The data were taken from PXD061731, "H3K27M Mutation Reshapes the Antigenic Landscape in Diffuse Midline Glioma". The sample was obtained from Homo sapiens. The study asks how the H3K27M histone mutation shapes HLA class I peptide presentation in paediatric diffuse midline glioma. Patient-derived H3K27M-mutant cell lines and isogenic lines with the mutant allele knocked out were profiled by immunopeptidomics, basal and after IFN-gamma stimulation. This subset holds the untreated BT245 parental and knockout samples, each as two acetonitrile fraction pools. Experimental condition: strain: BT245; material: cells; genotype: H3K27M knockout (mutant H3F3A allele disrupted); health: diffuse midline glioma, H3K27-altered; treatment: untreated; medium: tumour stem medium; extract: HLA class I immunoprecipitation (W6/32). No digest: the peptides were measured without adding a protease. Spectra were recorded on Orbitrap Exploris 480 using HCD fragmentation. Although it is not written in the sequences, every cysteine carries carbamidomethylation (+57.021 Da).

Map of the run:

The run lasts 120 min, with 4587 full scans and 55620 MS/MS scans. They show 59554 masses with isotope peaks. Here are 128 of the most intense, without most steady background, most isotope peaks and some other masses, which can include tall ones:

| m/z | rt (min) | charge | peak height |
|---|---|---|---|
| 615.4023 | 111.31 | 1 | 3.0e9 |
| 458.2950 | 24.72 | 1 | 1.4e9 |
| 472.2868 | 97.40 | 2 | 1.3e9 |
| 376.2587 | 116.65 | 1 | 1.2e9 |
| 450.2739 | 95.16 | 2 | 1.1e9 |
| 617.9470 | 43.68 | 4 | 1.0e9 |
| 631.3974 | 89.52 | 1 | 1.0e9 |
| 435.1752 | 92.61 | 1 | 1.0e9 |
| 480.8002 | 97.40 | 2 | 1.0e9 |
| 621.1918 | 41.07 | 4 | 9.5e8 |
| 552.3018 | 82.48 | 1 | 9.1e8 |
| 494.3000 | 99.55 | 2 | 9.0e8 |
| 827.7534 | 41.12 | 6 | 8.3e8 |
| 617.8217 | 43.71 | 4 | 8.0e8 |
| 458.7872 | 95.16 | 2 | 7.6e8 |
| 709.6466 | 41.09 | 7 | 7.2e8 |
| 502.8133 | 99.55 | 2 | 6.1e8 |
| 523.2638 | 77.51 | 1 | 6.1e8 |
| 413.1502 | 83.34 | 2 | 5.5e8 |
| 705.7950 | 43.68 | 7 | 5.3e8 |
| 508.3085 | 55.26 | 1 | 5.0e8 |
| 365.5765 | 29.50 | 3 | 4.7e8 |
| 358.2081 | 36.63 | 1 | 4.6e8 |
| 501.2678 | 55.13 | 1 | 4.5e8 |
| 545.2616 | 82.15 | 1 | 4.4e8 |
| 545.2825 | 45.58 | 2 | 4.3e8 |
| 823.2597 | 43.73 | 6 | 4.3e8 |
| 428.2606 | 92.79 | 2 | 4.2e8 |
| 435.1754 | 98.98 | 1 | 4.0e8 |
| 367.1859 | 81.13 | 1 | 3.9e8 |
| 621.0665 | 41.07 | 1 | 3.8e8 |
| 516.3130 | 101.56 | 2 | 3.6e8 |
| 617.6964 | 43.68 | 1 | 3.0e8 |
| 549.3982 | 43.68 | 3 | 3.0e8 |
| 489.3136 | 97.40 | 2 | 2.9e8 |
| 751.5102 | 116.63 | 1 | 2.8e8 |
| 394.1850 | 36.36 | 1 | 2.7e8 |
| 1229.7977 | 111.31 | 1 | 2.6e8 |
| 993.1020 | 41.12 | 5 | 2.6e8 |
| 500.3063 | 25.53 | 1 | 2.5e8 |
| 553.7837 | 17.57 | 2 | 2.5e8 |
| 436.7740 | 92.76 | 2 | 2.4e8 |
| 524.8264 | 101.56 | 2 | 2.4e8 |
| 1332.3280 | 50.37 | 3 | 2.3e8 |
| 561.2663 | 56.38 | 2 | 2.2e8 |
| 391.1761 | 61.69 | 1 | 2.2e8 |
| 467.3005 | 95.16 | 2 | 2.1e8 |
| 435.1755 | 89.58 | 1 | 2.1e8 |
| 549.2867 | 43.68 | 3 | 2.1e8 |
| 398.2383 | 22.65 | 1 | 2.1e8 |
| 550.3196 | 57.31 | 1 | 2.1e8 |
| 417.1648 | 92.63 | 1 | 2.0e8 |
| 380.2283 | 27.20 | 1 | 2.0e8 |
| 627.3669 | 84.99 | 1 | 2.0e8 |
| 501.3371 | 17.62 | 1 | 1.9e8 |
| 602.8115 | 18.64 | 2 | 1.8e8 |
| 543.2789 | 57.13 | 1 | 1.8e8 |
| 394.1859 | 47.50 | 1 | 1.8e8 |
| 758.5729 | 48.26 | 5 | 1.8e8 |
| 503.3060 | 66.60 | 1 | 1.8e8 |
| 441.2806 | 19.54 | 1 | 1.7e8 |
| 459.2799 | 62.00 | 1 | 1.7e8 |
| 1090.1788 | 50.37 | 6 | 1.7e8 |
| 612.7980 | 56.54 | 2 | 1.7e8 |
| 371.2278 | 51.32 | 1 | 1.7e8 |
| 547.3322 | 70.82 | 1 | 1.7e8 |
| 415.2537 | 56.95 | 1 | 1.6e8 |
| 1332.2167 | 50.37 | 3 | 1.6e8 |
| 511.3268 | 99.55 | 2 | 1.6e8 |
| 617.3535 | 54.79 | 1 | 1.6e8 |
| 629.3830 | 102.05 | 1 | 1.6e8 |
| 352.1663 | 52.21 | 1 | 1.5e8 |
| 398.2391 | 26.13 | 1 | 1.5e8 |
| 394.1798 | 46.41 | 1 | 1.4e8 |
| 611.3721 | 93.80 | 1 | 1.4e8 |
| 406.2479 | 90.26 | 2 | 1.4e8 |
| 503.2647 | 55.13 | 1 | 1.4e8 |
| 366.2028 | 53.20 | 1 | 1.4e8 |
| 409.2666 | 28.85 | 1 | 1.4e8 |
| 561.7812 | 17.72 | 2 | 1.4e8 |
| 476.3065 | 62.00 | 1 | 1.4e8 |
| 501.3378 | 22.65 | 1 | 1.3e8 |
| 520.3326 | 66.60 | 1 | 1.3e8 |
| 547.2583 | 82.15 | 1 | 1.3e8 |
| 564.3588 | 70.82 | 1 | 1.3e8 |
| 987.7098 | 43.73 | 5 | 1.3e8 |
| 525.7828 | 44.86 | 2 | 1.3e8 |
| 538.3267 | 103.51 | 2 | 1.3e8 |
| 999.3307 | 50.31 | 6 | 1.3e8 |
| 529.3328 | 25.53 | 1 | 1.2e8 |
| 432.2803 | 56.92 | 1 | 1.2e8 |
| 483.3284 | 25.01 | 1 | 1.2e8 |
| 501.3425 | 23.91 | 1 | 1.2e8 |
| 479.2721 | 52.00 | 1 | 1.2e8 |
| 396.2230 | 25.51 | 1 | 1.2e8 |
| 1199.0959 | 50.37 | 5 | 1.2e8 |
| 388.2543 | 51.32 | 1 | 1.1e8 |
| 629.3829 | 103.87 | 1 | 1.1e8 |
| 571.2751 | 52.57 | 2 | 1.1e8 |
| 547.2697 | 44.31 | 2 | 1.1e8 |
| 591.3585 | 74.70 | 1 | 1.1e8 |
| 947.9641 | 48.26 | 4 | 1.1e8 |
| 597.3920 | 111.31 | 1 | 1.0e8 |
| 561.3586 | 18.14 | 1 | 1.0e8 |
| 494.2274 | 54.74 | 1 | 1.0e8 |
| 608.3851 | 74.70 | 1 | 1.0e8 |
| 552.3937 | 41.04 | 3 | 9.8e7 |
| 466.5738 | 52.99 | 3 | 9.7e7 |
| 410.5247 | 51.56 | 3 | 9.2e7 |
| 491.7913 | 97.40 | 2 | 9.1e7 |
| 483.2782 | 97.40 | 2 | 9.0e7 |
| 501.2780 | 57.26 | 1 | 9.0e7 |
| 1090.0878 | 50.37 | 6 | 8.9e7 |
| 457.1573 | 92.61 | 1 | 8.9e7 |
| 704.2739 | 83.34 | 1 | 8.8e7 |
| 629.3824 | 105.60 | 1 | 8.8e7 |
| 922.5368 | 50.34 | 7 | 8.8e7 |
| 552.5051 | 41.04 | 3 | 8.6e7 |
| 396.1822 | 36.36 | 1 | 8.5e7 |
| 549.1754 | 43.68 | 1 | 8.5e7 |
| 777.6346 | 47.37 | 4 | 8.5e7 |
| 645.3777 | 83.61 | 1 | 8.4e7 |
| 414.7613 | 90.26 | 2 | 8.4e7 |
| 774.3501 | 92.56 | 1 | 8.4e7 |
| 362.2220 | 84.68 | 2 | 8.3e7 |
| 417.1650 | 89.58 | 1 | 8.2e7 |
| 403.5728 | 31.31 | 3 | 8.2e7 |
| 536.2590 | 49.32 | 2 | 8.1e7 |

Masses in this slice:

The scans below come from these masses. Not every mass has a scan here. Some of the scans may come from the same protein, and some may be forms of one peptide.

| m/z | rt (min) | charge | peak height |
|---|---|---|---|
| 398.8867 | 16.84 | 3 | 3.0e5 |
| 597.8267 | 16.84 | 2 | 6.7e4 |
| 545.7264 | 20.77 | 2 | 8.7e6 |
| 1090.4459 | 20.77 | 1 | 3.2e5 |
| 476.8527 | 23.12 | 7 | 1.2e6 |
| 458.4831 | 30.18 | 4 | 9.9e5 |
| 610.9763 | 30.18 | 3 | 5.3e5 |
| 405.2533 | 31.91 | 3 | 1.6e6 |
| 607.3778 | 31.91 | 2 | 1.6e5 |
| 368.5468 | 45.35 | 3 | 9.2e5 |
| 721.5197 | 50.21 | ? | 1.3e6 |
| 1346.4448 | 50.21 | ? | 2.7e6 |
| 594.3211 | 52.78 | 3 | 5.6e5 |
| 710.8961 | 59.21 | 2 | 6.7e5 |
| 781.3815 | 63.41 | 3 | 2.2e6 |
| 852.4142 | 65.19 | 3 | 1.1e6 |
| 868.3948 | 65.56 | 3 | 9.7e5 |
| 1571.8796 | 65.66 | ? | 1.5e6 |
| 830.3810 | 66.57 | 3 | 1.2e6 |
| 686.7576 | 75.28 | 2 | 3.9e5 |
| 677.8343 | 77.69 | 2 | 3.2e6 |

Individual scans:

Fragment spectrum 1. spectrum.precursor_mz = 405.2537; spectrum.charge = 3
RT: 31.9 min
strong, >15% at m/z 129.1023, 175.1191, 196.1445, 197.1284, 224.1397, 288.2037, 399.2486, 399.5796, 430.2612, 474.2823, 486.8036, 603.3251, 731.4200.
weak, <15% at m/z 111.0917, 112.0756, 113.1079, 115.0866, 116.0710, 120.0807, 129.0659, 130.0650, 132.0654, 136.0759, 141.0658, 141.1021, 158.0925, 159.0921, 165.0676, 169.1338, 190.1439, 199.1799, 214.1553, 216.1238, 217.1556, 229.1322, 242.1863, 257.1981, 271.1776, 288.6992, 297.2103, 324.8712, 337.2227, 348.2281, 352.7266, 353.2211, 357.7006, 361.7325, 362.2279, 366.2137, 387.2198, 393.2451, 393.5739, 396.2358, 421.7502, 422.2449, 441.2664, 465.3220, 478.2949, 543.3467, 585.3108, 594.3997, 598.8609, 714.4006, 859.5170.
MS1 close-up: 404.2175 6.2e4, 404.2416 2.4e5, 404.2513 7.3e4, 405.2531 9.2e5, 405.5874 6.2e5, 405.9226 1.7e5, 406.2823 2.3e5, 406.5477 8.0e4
Identified fragments:
  175.1191 y1 +R
  288.2037 y2 +L
  474.2823 y3 +W
  603.3251 y4 +E
  731.4200 y5 +K
  366.2137 y5²⁺
  859.5170 y6 +K
  430.2612 y6²⁺
  486.8036 y7²⁺ +L
  324.8712 y7³⁺
  543.3467 y8²⁺ +L
  158.0925 y1-NH3
  271.1776 y2-NH3
  229.1322 y3-NH3²⁺
  585.3108 y4-H2O
  714.4006 y5-NH3
  357.7006 y5-NH3²⁺
  421.7502 y6-NH3²⁺
  478.2949 y7-NH3²⁺
  224.1397 b2-H2O
  337.2227 b3-H2O
  465.3220 b4-H2O
  594.3997 b5-NH3
  297.2103 b5-H2O²⁺
  361.7325 b6-H2O²⁺
  362.2279 b6-NH3²⁺
  214.1553 a2
  399.2486 precursor-H2O³⁺
  399.5796 precursor-NH3³⁺
  242.1863 int. LK
  257.1981 int. KK
  159.0921 Imm-W
Call: QLLKKEWLR (confidence 0.99)
Protein: Coiled-coil domain-containing protein 124 (CCDC124, Q96CT7)

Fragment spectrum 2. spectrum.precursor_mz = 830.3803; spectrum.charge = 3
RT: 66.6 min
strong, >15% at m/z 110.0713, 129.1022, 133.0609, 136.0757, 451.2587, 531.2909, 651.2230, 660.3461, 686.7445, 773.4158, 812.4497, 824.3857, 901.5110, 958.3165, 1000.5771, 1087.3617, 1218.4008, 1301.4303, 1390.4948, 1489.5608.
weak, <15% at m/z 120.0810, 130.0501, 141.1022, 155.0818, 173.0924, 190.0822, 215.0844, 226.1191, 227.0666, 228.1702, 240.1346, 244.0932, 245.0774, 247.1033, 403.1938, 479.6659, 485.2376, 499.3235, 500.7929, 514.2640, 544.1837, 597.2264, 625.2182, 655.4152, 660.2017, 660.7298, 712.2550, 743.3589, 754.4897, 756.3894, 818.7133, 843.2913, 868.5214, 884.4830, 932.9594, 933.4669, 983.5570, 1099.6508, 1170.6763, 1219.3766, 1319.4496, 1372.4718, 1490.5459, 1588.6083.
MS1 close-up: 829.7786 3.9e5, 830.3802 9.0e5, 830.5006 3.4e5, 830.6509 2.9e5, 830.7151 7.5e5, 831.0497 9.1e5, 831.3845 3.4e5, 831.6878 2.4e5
Identified fragments:
  133.0609 y1 +N
  190.0822 y2 +G
  247.1033 y3 +G
  403.1938 y5 +GV
  531.2909 y6 +K
  773.4158 y8 +IE
  901.5110 y9 +K
  451.2587 y9²⁺
  1000.5771 y10 +V
  500.7929 y10²⁺
  1099.6508 y11 +V
  1170.6763 y12 +A
  932.9594 y18²⁺
  130.0501 b1 +[Acetyl]-S
  245.0774 b2 +D
  625.2182 b5 +QDH
  712.2550 b6 +S
  843.2913 b7 +M
  958.3165 b8 +D
  479.6659 b8²⁺
  1087.3617 b9 +E
  544.1837 b9²⁺
  1218.4008 b10 +M
  1319.4496 b11 +T
  1390.4948 b12 +A
  1489.5608 b13 +V
  1588.6083 b14 +V
  514.2640 y6-NH3
  756.3894 y8-NH3
  884.4830 y9-NH3
  983.5570 y10-NH3
  227.0666 b2-H2O
  1301.4303 b11-H2O
  651.2230 b11-H2O²⁺
  1372.4718 b12-H2O
  686.7445 b12-H2O²⁺
  597.2264 a5
  824.3857 precursor-H2O³⁺
  155.0818 int. TA-H2O
  173.0924 int. TA
  228.1702 int. VK
  244.0932 int. DQ
  499.3235 int. KIEK
  110.0713 Imm-H
  933.4669 y18²⁺+i
Call: [Acetyl]-SDQDHSMDEMTAVVKIEKGVGGN (confidence 0.99)
Protein: Transcription factor Sp1 (SP1, P08047)

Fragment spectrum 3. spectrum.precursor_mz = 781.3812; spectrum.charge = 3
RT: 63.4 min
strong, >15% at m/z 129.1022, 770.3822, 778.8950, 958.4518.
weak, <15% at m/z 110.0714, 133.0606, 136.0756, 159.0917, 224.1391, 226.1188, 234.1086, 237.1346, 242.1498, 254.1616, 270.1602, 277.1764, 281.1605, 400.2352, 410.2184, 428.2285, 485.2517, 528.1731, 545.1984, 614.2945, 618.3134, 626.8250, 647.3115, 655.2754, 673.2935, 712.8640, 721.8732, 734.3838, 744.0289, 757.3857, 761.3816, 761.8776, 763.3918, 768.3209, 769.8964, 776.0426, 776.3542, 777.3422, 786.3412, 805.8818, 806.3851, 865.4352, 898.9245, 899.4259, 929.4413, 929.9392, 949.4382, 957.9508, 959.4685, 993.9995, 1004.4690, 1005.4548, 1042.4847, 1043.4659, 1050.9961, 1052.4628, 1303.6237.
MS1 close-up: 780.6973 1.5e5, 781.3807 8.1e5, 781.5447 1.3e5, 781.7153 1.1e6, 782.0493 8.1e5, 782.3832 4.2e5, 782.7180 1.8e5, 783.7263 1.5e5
Identified fragments:
  133.0606 y1 +N
  234.1086 y2 +T
  647.3115 y6
  776.3542 y7 +E
  1004.4690 y9 +VE
  1303.6237 y11 +WI
  778.8950 y13²⁺ +PR
  929.4413 y16²⁺ +EGD
  957.9508 y17²⁺ +G
  1050.9961 y18²⁺ +W
  242.1498 b2 +[Acetyl]-AK
  428.2285 b3 +W
  485.2517 b4 +G
  614.2945 b5 +E
  786.3412 b7 +GD
  769.8964 y13-H2O²⁺
  770.3822 y13-NH3²⁺
  949.4382 y17-NH3²⁺
  1042.4847 y18-NH3²⁺
  224.1391 b2-H2O
  410.2184 b3-H2O
  400.2352 a3
  254.1616 int. PR
  159.0917 Imm-W
  929.9392 y16²⁺+i
  958.4518 y17²⁺+i
Call: [Acetyl]-AKWGEGDPRWIVEERADATN (confidence 0.99)
Protein: Activator of 90 kDa heat shock protein ATPase homolog 1 (AHSA1, O95433)

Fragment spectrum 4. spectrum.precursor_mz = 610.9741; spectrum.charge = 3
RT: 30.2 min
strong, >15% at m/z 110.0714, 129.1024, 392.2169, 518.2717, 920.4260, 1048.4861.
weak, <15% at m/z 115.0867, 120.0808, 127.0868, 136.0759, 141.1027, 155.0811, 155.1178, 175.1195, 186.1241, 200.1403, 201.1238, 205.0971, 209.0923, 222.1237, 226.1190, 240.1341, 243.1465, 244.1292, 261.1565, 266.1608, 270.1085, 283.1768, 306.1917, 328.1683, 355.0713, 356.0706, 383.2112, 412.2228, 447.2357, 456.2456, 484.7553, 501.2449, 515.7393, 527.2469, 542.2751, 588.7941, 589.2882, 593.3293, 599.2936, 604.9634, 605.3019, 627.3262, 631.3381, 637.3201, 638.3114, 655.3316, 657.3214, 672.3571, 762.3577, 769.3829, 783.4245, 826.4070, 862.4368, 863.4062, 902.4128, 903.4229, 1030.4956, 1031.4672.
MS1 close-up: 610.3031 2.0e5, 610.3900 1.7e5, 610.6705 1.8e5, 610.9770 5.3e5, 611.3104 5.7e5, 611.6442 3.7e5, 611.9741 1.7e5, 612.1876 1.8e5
Identified fragments:
  175.1195 y1 +R
  542.2751 y4 +GYF
  599.2936 y5 +G
  762.3577 y6 +Y
  863.4062 y7 +T
  920.4260 y8 +G
  1048.4861 y9 +Q
  588.7941 y10²⁺ +K
  657.3214 y11²⁺ +H
  518.2717 b4
  655.3316 b5 +H
  328.1683 b5²⁺
  783.4245 b6 +K
  392.2169 b6²⁺
  456.2456 b7²⁺ +Q
  484.7553 b8²⁺ +G
  902.4128 y8-H2O
  1031.4672 y9-NH3
  515.7393 y9-H2O²⁺
  120.0808 b2-NH3²⁺
  501.2449 b4-NH3
  637.3201 b5-H2O
  383.2112 b6-H2O²⁺
  604.9634 precursor-H2O³⁺
  605.3019 precursor-NH3³⁺
  266.1608 int. HK
  110.0714 Imm-H
  136.0759 Imm-Y
  903.4229 y8-H2O+i
Call: RVFDHKQGTYGGYFR (confidence 0.99)
Protein: Eukaryotic translation initiation factor 3 subunit C-like protein (EIF3CL, B5ME19) (or a close relative)

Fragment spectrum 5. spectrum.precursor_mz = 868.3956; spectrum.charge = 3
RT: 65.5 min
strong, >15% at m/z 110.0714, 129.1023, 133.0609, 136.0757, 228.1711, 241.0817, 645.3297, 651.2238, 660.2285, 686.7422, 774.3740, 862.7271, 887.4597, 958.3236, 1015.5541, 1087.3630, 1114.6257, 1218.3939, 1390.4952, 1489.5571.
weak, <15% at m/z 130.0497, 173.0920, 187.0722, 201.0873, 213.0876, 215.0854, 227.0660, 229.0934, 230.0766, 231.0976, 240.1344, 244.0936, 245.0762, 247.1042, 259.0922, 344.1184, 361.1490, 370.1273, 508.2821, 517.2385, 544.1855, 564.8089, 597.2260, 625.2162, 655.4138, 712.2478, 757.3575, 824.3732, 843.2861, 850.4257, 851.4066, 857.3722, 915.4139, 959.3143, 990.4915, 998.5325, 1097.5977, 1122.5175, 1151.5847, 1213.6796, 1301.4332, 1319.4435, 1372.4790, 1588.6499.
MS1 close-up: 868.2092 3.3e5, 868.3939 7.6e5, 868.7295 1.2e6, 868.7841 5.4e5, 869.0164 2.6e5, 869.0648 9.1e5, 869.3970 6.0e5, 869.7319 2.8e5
Against scan 2, this peptide measures about 114.05 Da heavier. The peaks in common include scan 2's b8, b9, b9²⁺, b10, b11, b12, b13 and y1. Shifted by that mass: that scan's y3 to 361.1490 (y4 here), y5 to 517.2385 (y6 here), y6 to 645.3297 (y7 here), y8 to 887.4597 (y9 here), y9 to 1015.5541 (y10 here).
Identified fragments:
  133.0609 y1 +N
  247.1042 y2 +N
  361.1490 y4 +GG
  517.2385 y6 +GV
  645.3297 y7 +K
  774.3740 y8 +E
  887.4597 y9 +I
  1015.5541 y10 +K
  508.2821 y10²⁺
  1114.6257 y11 +V
  1213.6796 y12 +V
  130.0497 b1 +[Acetyl]-S
  245.0762 b2 +D
  625.2162 b5 +QDH
  712.2478 b6 +S
  843.2861 b7 +M
  958.3236 b8 +D
  1087.3630 b9 +E
  544.1855 b9²⁺
  1218.3939 b10 +M
  1319.4435 b11 +T
  660.2285 b11²⁺
  1390.4952 b12 +A
  1489.5571 b13 +V
  1588.6499 b14 +V
  915.4139 b16²⁺ +KI
  229.0934 y2-H2O
  230.0766 y2-NH3
  344.1184 y4-NH3
  757.3575 y8-NH3
  998.5325 y10-NH3
  1097.5977 y11-NH3
  227.0660 b2-H2O
  1301.4332 b11-H2O
  651.2238 b11-H2O²⁺
  1372.4790 b12-H2O
  686.7422 b12-H2O²⁺
  597.2260 a5
  862.7271 precursor-NH3³⁺
  173.0920 int. TA
  228.1711 int. VK
  244.0936 int. DQ
  110.0714 Imm-H
Call: [Acetyl]-SDQDHSMDEMTAVVKIEKGVGGNN (confidence 0.99)
Protein: Transcription factor Sp1 (SP1, P08047)

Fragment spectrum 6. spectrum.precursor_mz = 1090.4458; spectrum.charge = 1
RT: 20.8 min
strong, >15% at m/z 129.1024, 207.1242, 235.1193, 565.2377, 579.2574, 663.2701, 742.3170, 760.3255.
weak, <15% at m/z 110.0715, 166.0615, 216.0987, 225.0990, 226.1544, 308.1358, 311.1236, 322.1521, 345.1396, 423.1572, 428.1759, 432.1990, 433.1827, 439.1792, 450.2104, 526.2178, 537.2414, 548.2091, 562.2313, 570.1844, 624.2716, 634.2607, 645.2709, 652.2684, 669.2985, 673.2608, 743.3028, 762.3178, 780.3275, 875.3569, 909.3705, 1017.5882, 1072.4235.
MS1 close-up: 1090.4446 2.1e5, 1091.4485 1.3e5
Identified fragments:
  311.1236 y2 +EY
  439.1792 y3 +Q
  526.2178 y4 +S
  663.2701 y5 +H
  760.3255 y6 +P
  875.3569 y7 +D
  216.0987 b2 +NT
  428.1759 b4 +DP
  565.2377 b5 +H
  652.2684 b6 +S
  780.3275 b7 +Q
  909.3705 b8 +E
  645.2709 y5-H2O
  742.3170 y6-H2O
  743.3028 y6-NH3
  548.2091 b5-NH3
  634.2607 b6-H2O
  762.3178 b7-H2O
  537.2414 a5
  624.2716 a6
  1072.4235 precursor-H2O
  207.1242 int. PH-CO
  225.0990 int. HS
  235.1193 int. PH
  322.1521 int. PHS
  345.1396 int. SQE
  450.2104 int. PHSQ
  110.0715 Imm-H
Call: NTDPHSQEY (confidence 0.99)
Protein: Eukaryotic translation initiation factor 3 subunit C-like protein (EIF3CL, B5ME19) (or a close relative)

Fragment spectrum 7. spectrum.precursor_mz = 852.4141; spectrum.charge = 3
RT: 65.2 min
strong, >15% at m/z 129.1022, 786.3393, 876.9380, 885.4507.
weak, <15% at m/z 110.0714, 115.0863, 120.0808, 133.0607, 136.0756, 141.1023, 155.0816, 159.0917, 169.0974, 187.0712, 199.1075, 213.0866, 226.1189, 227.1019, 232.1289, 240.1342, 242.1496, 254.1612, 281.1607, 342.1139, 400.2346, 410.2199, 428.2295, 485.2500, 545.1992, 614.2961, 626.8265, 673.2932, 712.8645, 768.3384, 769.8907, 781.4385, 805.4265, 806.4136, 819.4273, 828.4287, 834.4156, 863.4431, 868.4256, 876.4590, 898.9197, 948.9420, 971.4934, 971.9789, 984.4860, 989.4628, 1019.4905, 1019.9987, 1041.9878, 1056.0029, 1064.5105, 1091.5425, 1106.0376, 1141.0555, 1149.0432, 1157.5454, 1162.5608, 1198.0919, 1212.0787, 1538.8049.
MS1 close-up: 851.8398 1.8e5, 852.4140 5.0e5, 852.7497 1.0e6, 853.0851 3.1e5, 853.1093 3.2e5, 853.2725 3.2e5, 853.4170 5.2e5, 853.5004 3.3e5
Against scan 3, the neutral mass is about 213.10 Da heavier. Shared peaks include that scan's b2, b3, b4, b5, b7 and y1. Shifted by that mass, divided by the ion's charge: that scan's y7 to 989.4628 (y9 here), y13²⁺ to 885.4507 (y15²⁺ here), y17²⁺ to 1064.5105 (y19²⁺ here), y18²⁺ to 1157.5454 (y20²⁺ here).
Identified fragments:
  133.0607 y1 +N
  232.1289 y2 +V
  989.4628 y9
  885.4507 y15²⁺
  1064.5105 y19²⁺
  1157.5454 y20²⁺ +W
  242.1496 b2 +[Acetyl]-AK
  428.2295 b3 +W
  485.2500 b4 +G
  614.2961 b5 +E
  786.3393 b7 +GD
  1019.4905 b17²⁺
  1162.5608 b20²⁺ +ATN
  1212.0787 b21²⁺ +V
  876.9380 y15-NH3²⁺
  410.2199 b3-H2O
  400.2346 a3
  187.0712 int. GE
  213.0866 int. DP
  254.1612 int. PR
  781.4385 int. PRWIVE
  159.0917 Imm-W
  1019.9987 b17²⁺+i
Call: [Acetyl]-AKWGEGDPRWIVEERADATNVN (confidence 0.90)
Protein: Activator of 90 kDa heat shock protein ATPase homolog 1 (AHSA1, O95433)

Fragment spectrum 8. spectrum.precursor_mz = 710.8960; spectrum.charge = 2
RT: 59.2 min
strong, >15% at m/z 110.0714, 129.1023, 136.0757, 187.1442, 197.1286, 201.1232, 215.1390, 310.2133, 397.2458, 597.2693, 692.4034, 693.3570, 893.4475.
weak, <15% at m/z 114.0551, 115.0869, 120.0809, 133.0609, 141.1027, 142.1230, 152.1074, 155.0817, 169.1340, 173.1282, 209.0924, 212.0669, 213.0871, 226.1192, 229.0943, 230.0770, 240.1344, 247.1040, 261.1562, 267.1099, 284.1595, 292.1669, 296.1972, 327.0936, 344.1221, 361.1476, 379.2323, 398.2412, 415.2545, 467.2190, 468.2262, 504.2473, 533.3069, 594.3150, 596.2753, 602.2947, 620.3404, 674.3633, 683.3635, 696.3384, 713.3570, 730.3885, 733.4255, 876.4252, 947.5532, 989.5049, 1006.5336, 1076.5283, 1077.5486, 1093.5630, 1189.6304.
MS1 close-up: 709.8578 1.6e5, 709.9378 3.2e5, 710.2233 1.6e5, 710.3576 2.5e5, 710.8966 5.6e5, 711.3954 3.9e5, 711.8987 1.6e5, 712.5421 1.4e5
Identified fragments:
  133.0609 y1 +N
  247.1040 y2 +N
  361.1476 y3 +N
  602.2947 y5 +QL
  730.3885 y6 +K
  893.4475 y7 +Y
  1006.5336 y8 +L
  1093.5630 y9 +S
  215.1390 b2 +LT
  415.2545 b4 +LS
  947.5532 b8
  229.0943 y2-H2O
  230.0770 y2-NH3
  344.1221 y3-NH3
  713.3570 y6-NH3
  876.4252 y7-NH3
  989.5049 y8-NH3
  1076.5283 y9-NH3
  1189.6304 y10-NH3
  197.1286 b2-H2O
  310.2133 b3-H2O
  397.2458 b4-H2O
  187.1442 a2
  173.1282 int. LS-CO
  201.1232 int. LS
  292.1669 int. YK
  533.3069 int. LYKQ
  136.0757 Imm-Y
Call: LTLSLYKQLNNN (confidence 0.99)
Protein: DNA excision repair protein ERCC-6-like (ERCC6L, Q2NKX8)

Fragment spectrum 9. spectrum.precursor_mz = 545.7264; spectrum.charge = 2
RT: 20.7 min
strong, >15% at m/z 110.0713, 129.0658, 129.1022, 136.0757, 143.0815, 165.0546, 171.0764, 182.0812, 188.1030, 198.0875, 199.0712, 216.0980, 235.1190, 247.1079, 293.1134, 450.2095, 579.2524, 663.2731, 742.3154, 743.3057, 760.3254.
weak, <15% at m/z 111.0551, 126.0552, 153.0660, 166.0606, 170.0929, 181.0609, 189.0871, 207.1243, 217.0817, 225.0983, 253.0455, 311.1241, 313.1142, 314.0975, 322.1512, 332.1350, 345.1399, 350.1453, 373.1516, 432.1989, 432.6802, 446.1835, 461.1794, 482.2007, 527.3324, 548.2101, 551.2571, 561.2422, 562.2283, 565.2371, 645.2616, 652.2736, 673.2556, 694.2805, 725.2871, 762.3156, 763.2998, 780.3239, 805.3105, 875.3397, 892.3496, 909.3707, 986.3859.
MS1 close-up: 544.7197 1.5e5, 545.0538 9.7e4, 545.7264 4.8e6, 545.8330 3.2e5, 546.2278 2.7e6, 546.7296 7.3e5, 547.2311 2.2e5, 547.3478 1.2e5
The same neutral mass as scan 6, at another charge and at about the same time. Recurring here: scan 6's b2, b5, b6, b7, b8, y2, y5 and y6.
Identified fragments:
  182.0812 y1 +Y
  311.1241 y2 +E
  663.2731 y5 +HSQ
  760.3254 y6 +P
  216.0980 b2 +NT
  565.2371 b5 +DPH
  652.2736 b6 +S
  780.3239 b7 +Q
  909.3707 b8 +E
  293.1134 y2-H2O
  645.2616 y5-H2O
  742.3154 y6-H2O
  743.3057 y6-NH3
  198.0875 b2-H2O
  199.0712 b2-NH3
  313.1142 b3-H2O
  314.0975 b3-NH3
  548.2101 b5-NH3
  762.3156 b7-H2O
  763.2998 b7-NH3
  892.3496 b8-NH3
  446.1835 b8-H2O²⁺
  188.1030 a2
  189.0871 int. TD-CO
  207.1243 int. PH-CO
  217.0817 int. TD
  225.0983 int. HS
  235.1190 int. PH
  322.1512 int. PHS
  345.1399 int. SQE
  350.1453 int. DPH
  450.2095 int. PHSQ
  482.2007 int. HSQE
  579.2524 int. PHSQE
  110.0713 Imm-H
  136.0757 Imm-Y
Call: NTDPHSQEY (confidence 0.99)
Protein: Eukaryotic translation initiation factor 3 subunit C-like protein (EIF3CL, B5ME19) (or a close relative)

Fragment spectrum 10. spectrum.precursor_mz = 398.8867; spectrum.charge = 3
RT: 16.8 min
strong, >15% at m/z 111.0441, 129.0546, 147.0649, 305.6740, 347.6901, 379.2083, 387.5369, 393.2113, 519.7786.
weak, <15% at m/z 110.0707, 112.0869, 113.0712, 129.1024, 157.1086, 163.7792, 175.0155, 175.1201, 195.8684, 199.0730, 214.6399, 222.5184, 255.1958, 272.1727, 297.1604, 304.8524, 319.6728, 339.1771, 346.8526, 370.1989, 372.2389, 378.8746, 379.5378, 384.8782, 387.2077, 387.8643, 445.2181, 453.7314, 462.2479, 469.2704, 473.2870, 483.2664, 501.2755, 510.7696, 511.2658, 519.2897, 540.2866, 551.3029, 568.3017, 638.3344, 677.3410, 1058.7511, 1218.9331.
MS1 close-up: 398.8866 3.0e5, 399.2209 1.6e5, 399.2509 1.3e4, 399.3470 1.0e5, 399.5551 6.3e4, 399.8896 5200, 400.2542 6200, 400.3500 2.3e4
Identified fragments:
  175.1201 y1 +R
  272.1727 y2 +P
  214.6399 y3²⁺ +R
  347.6901 y5²⁺ +HE
  519.7786 y8²⁺ +SKE
  346.8526 y8³⁺
  372.2389 b3 +RSK
  501.2755 b4 +E
  638.3344 b5 +H
  319.6728 b5²⁺
  462.2479 b7²⁺ +ER
  510.7696 b8²⁺ +P
  157.1086 y1-H2O
  540.2866 y4-NH3
  677.3410 y5-NH3
  339.1771 y5-NH3²⁺
  511.2658 y8-NH3²⁺
  483.2664 b4-H2O
  453.7314 b7-NH3²⁺
  473.2870 a4
  393.2113 precursor-NH3³⁺
  110.0707 Imm-H
  112.0869 Imm-R-NH3
Call: RSKEHERPR (confidence 0.99)
Protein: Protein flightless-1 homolog (FLII, Q13045)

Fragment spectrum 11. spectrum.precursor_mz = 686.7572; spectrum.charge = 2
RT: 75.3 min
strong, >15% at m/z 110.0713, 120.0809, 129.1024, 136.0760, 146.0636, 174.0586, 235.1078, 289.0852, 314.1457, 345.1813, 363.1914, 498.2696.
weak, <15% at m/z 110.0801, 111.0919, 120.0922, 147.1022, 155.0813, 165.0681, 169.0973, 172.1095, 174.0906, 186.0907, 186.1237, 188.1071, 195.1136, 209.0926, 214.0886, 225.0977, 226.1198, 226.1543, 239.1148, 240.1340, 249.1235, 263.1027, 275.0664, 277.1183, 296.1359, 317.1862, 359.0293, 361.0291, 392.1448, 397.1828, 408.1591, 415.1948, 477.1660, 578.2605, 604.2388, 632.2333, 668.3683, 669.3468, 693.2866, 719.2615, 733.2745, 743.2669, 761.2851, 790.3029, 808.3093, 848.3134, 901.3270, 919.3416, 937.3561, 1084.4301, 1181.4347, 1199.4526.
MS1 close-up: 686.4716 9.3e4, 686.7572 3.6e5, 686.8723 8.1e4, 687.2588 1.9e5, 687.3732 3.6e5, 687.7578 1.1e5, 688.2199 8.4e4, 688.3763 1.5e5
Identified fragments:
  314.1457 y3 +HSA
  415.1948 y4 +T
  578.2605 y5 +Y
  693.2866 y6 +D
  808.3093 y7 +D
  937.3561 y8 +E
  1084.4301 y9 +F
  1199.4526 y10 +D
  174.0586 b1 +[Acetyl]-M
  289.0852 b2 +D
  296.1359 y3-H2O
  397.1828 y4-H2O
  790.3029 y7-H2O
  919.3416 y8-H2O
  1181.4347 y10-H2O
  146.0636 a1
  408.1591 a3
  225.0977 int. HS
  235.1078 int. DF-CO
  239.1148 int. TH
  249.1235 int. FE-CO
  263.1027 int. DF
  277.1183 int. FE
  392.1448 int. DFE
  110.0713 Imm-H
  120.0809 Imm-F
  136.0760 Imm-Y
Call: [Acetyl]-MDFEDDYTHSA (confidence 0.99)
Protein: DBIRD complex subunit ZNF326 (ZNF326, Q5BKZ1)

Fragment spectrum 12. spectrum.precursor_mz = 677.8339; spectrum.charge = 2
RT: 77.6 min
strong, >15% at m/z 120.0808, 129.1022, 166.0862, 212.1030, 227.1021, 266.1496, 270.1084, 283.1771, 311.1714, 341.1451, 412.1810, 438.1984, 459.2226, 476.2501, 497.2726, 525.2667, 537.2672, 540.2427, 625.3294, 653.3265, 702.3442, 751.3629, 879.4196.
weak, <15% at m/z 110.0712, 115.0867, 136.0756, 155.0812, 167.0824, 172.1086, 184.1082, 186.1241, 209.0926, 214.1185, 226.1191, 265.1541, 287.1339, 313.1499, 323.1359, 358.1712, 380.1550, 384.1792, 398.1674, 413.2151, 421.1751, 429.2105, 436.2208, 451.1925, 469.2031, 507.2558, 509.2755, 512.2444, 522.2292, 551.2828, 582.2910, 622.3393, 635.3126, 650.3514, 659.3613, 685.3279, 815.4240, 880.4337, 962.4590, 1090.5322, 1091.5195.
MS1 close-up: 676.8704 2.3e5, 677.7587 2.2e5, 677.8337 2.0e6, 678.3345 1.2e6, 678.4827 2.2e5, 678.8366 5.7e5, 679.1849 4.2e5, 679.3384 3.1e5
Identified fragments:
  166.0862 y1 +F
  265.1541 y2 +V
  476.2501 y4 +PN
  702.3442 y6 +PE
  815.4240 y7 +L
  226.1191 b3 +GAP
  398.1674 b5 +GD
  469.2031 b6 +A
  540.2427 b7 +A
  653.3265 b8 +L
  879.4196 b10 +PE
  459.2226 y4-NH3
  685.3279 y6-NH3
  380.1550 b5-H2O
  451.1925 b6-H2O
  522.2292 b7-H2O
  635.3126 b8-H2O
  512.2444 a7
  625.3294 a8
  270.1084 int. PGD
  311.1714 int. PNV
  323.1359 int. EPN-H2O
  341.1451 int. EPN
  412.1810 int. PGDAA
  438.1984 int. PEPN
  525.2667 int. PGDAAL
  537.2672 int. PEPNV
  120.0808 Imm-F
Call: GAPGDAALPEPNVF (confidence 0.98)
Protein: C-type mannose receptor 2 (MRC2, Q9UBG0)

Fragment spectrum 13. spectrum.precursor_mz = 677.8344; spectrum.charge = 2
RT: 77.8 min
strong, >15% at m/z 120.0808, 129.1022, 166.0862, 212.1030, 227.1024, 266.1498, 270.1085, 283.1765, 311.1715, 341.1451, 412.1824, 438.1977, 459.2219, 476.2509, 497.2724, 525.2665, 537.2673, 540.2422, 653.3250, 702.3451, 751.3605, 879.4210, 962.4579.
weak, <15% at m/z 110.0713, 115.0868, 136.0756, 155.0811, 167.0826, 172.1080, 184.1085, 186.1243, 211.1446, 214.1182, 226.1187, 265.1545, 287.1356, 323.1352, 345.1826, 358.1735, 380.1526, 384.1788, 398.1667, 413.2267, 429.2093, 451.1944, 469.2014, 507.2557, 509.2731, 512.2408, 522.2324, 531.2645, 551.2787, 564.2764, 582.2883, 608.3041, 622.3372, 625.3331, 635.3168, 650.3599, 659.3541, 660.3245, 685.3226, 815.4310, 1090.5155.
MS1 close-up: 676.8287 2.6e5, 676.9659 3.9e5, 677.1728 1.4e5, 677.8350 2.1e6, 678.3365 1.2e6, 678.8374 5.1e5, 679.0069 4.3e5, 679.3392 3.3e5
Same precursor as scan 12 and at about the same time. Recurring here: scan 12's b7, b8, b10, y1, y2, y4, y6 and y7.
Identified fragments:
  166.0862 y1 +F
  265.1545 y2 +V
  476.2509 y4 +PN
  702.3451 y6 +PE
  815.4310 y7 +L
  226.1187 b3 +GAP
  398.1667 b5 +GD
  469.2014 b6 +A
  540.2422 b7 +A
  653.3250 b8 +L
  879.4210 b10 +PE
  1090.5155 b12 +PN
  459.2219 y4-NH3
  685.3226 y6-NH3
  380.1526 b5-H2O
  451.1944 b6-H2O
  522.2324 b7-H2O
  635.3168 b8-H2O
  625.3331 a8
  270.1085 int. PGD
  311.1715 int. PNV
  323.1352 int. EPN-H2O
  341.1451 int. EPN
  412.1824 int. PGDAA
  438.1977 int. PEPN
  525.2665 int. PGDAAL
  537.2673 int. PEPNV
  120.0808 Imm-F
Call: GAPGDAALPEPNVF (confidence 0.98)
Protein: C-type mannose receptor 2 (MRC2, Q9UBG0)

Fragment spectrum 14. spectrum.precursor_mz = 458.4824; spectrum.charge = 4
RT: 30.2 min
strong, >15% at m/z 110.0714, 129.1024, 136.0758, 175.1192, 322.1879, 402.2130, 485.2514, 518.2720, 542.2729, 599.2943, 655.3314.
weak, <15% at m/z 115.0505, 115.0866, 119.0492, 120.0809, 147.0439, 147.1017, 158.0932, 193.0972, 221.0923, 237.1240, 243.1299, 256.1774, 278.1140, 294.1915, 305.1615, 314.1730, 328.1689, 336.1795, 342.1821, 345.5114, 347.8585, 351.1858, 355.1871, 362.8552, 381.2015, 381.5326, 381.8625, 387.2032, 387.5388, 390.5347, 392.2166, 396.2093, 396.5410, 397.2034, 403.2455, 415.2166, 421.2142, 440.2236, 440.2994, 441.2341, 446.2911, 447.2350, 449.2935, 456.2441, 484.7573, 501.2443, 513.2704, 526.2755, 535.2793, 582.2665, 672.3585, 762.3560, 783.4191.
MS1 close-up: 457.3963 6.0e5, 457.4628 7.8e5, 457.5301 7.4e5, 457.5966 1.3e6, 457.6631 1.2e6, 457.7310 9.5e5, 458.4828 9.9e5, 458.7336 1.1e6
Same neutral mass as scan 4, at another charge and at about the same time. The peaks in common include that scan's b6, b6²⁺, b7²⁺, b8²⁺, y1, y4, y5 and y6.
Identified fragments:
  175.1192 y1 +R
  322.1879 y2 +F
  485.2514 y3 +Y
  243.1299 y3²⁺
  542.2729 y4 +G
  599.2943 y5 +G
  762.3560 y6 +Y
  256.1774 b2 +RV
  403.2455 b3 +F
  518.2720 b4 +D
  655.3314 b5 +H
  328.1689 b5²⁺
  783.4191 b6 +K
  392.2166 b6²⁺
  456.2441 b7²⁺ +Q
  484.7573 b8²⁺ +G
  535.2793 b9²⁺ +T
  158.0932 y1-NH3
  305.1615 y2-NH3
  582.2665 y5-NH3
  120.0809 b2-NH3²⁺
  501.2443 b4-NH3
  526.2755 b9-H2O²⁺
  115.0505 int. GG
  193.0972 int. YG-CO
  221.0923 int. YG
  278.1140 int. YGG
  110.0714 Imm-H
  136.0758 Imm-Y
Call: RVFDHKQGTYGGYFR (confidence 0.99)
Protein: Eukaryotic translation initiation factor 3 subunit C-like protein (EIF3CL, B5ME19) (or a close relative)

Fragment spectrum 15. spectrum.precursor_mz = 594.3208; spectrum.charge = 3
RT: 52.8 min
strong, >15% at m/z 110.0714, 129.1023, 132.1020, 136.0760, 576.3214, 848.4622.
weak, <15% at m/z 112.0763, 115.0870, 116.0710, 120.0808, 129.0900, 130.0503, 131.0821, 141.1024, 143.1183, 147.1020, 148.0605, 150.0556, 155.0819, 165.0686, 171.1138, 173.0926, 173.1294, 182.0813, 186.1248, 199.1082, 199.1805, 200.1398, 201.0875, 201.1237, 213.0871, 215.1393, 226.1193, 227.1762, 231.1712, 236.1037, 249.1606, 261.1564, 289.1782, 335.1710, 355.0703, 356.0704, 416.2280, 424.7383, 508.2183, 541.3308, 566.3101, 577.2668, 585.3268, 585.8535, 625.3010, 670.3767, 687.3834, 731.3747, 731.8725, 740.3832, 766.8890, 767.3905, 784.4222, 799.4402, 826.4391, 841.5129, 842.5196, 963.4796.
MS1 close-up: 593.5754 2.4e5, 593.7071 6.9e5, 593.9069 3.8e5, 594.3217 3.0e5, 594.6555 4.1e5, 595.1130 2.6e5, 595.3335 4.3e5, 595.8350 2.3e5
Identified fragments:
  132.1020 y1 +L
  231.1712 y2 +V
  171.1138 b2 +GL
  541.3308 b5 +KLE
  670.3767 b6 +E
  784.4222 b7 +N
  740.3832 b13²⁺
  141.1024 b3-H2O²⁺
  767.3905 b7-NH3
  731.3747 b13-H2O²⁺
  731.8725 b13-NH3²⁺
  766.8890 b14-H2O²⁺
  143.1183 a2
  110.0714 Imm-H
Call: GLKLEENLQETHSAVL (confidence 0.90)
Protein: Solute carrier family 35 member F2 (SLC35F2, Q8IXU6)

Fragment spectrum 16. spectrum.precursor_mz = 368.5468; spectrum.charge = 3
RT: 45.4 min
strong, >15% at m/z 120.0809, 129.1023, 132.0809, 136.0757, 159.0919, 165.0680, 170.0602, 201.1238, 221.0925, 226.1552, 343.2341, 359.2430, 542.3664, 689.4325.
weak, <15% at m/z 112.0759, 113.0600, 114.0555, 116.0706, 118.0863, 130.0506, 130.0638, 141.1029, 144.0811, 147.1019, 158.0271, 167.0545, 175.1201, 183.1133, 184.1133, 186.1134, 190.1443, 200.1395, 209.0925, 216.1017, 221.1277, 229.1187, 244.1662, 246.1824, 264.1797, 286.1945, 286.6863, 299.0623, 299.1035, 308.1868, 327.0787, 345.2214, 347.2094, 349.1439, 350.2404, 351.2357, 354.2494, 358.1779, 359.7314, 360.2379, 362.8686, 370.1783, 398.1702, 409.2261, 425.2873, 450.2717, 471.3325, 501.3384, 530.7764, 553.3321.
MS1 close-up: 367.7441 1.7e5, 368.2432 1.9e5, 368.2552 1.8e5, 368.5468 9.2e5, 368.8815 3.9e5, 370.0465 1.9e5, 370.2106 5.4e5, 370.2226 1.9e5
Identified fragments:
  118.0863 y1 +V
  246.1824 y2 +K
  343.2341 y3 +P
  471.3325 y4 +K
  542.3664 y5 +A
  689.4325 y6 +F
  345.2214 y6²⁺
  450.2717 y8-H2O²⁺
  362.8686 precursor-NH3³⁺
  347.2094 int. FAK
  354.2494 int. KPK
  425.2873 int. AKPK
  120.0809 Imm-F
  159.0919 Imm-W
Call: WEVFAKPKV (confidence 0.99)
Protein: NADH dehydrogenase [ubiquinone] 1 alpha subcomplex subunit 11 (NDUFA11, Q86Y39)

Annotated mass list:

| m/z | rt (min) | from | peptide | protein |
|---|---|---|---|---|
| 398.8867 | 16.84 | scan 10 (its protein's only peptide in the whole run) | RSKEHERPR | FLII (rests on one peptide) |
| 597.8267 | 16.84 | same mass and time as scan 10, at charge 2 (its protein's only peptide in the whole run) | RSKEHERPR | FLII (rests on one peptide) |
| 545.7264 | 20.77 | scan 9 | NTDPHSQEY | EIF3CL (or a close relative) |
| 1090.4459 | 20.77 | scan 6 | NTDPHSQEY | EIF3CL (or a close relative) |
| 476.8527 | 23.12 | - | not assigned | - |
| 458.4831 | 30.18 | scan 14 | RVFDHKQGTYGGYFR | EIF3CL (or a close relative) |
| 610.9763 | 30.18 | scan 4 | RVFDHKQGTYGGYFR | EIF3CL (or a close relative) |
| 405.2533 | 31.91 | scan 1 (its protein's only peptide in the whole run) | QLLKKEWLR | CCDC124 (rests on one peptide) |
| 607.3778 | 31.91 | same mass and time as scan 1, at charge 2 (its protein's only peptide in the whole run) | QLLKKEWLR | CCDC124 (rests on one peptide) |
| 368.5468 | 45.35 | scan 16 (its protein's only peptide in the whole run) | WEVFAKPKV | NDUFA11 (rests on one peptide) |
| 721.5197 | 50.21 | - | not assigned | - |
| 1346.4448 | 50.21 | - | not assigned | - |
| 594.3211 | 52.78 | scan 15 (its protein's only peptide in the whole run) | GLKLEENLQETHSAVL | SLC35F2 (rests on one peptide) |
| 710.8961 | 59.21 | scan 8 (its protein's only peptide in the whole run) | LTLSLYKQLNNN | ERCC6L (rests on one peptide) |
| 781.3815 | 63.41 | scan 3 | [Acetyl]-AKWGEGDPRWIVEERADATN | AHSA1 |
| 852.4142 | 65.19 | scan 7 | [Acetyl]-AKWGEGDPRWIVEERADATNVN | AHSA1 |
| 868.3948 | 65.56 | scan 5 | [Acetyl]-SDQDHSMDEMTAVVKIEKGVGGNN | SP1 |
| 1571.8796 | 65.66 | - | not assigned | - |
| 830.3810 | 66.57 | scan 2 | [Acetyl]-SDQDHSMDEMTAVVKIEKGVGGN | SP1 |
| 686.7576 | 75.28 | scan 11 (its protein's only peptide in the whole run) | [Acetyl]-MDFEDDYTHSA | ZNF326 (rests on one peptide) |
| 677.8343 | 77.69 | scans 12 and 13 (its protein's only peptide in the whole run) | GAPGDAALPEPNVF | MRC2 (rests on one peptide) |

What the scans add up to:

- Scans 2 and 5: 2 peptides of Transcription factor Sp1 (SP1, P08047). These scans cover residues 2-25 of its 785 residues.
- Scans 3 and 7: 2 peptides of Activator of 90 kDa heat shock protein ATPase homolog 1 (AHSA1, O95433). These scans cover residues 2-23 of its 338 residues.
- Scans 4, 6, 9 and 14: 2 peptides of Eukaryotic translation initiation factor 3 subunit C-like protein (EIF3CL, B5ME19). These scans cover residues 462-470 and 873-887 of its 914 residues. Each could also come from a close relative.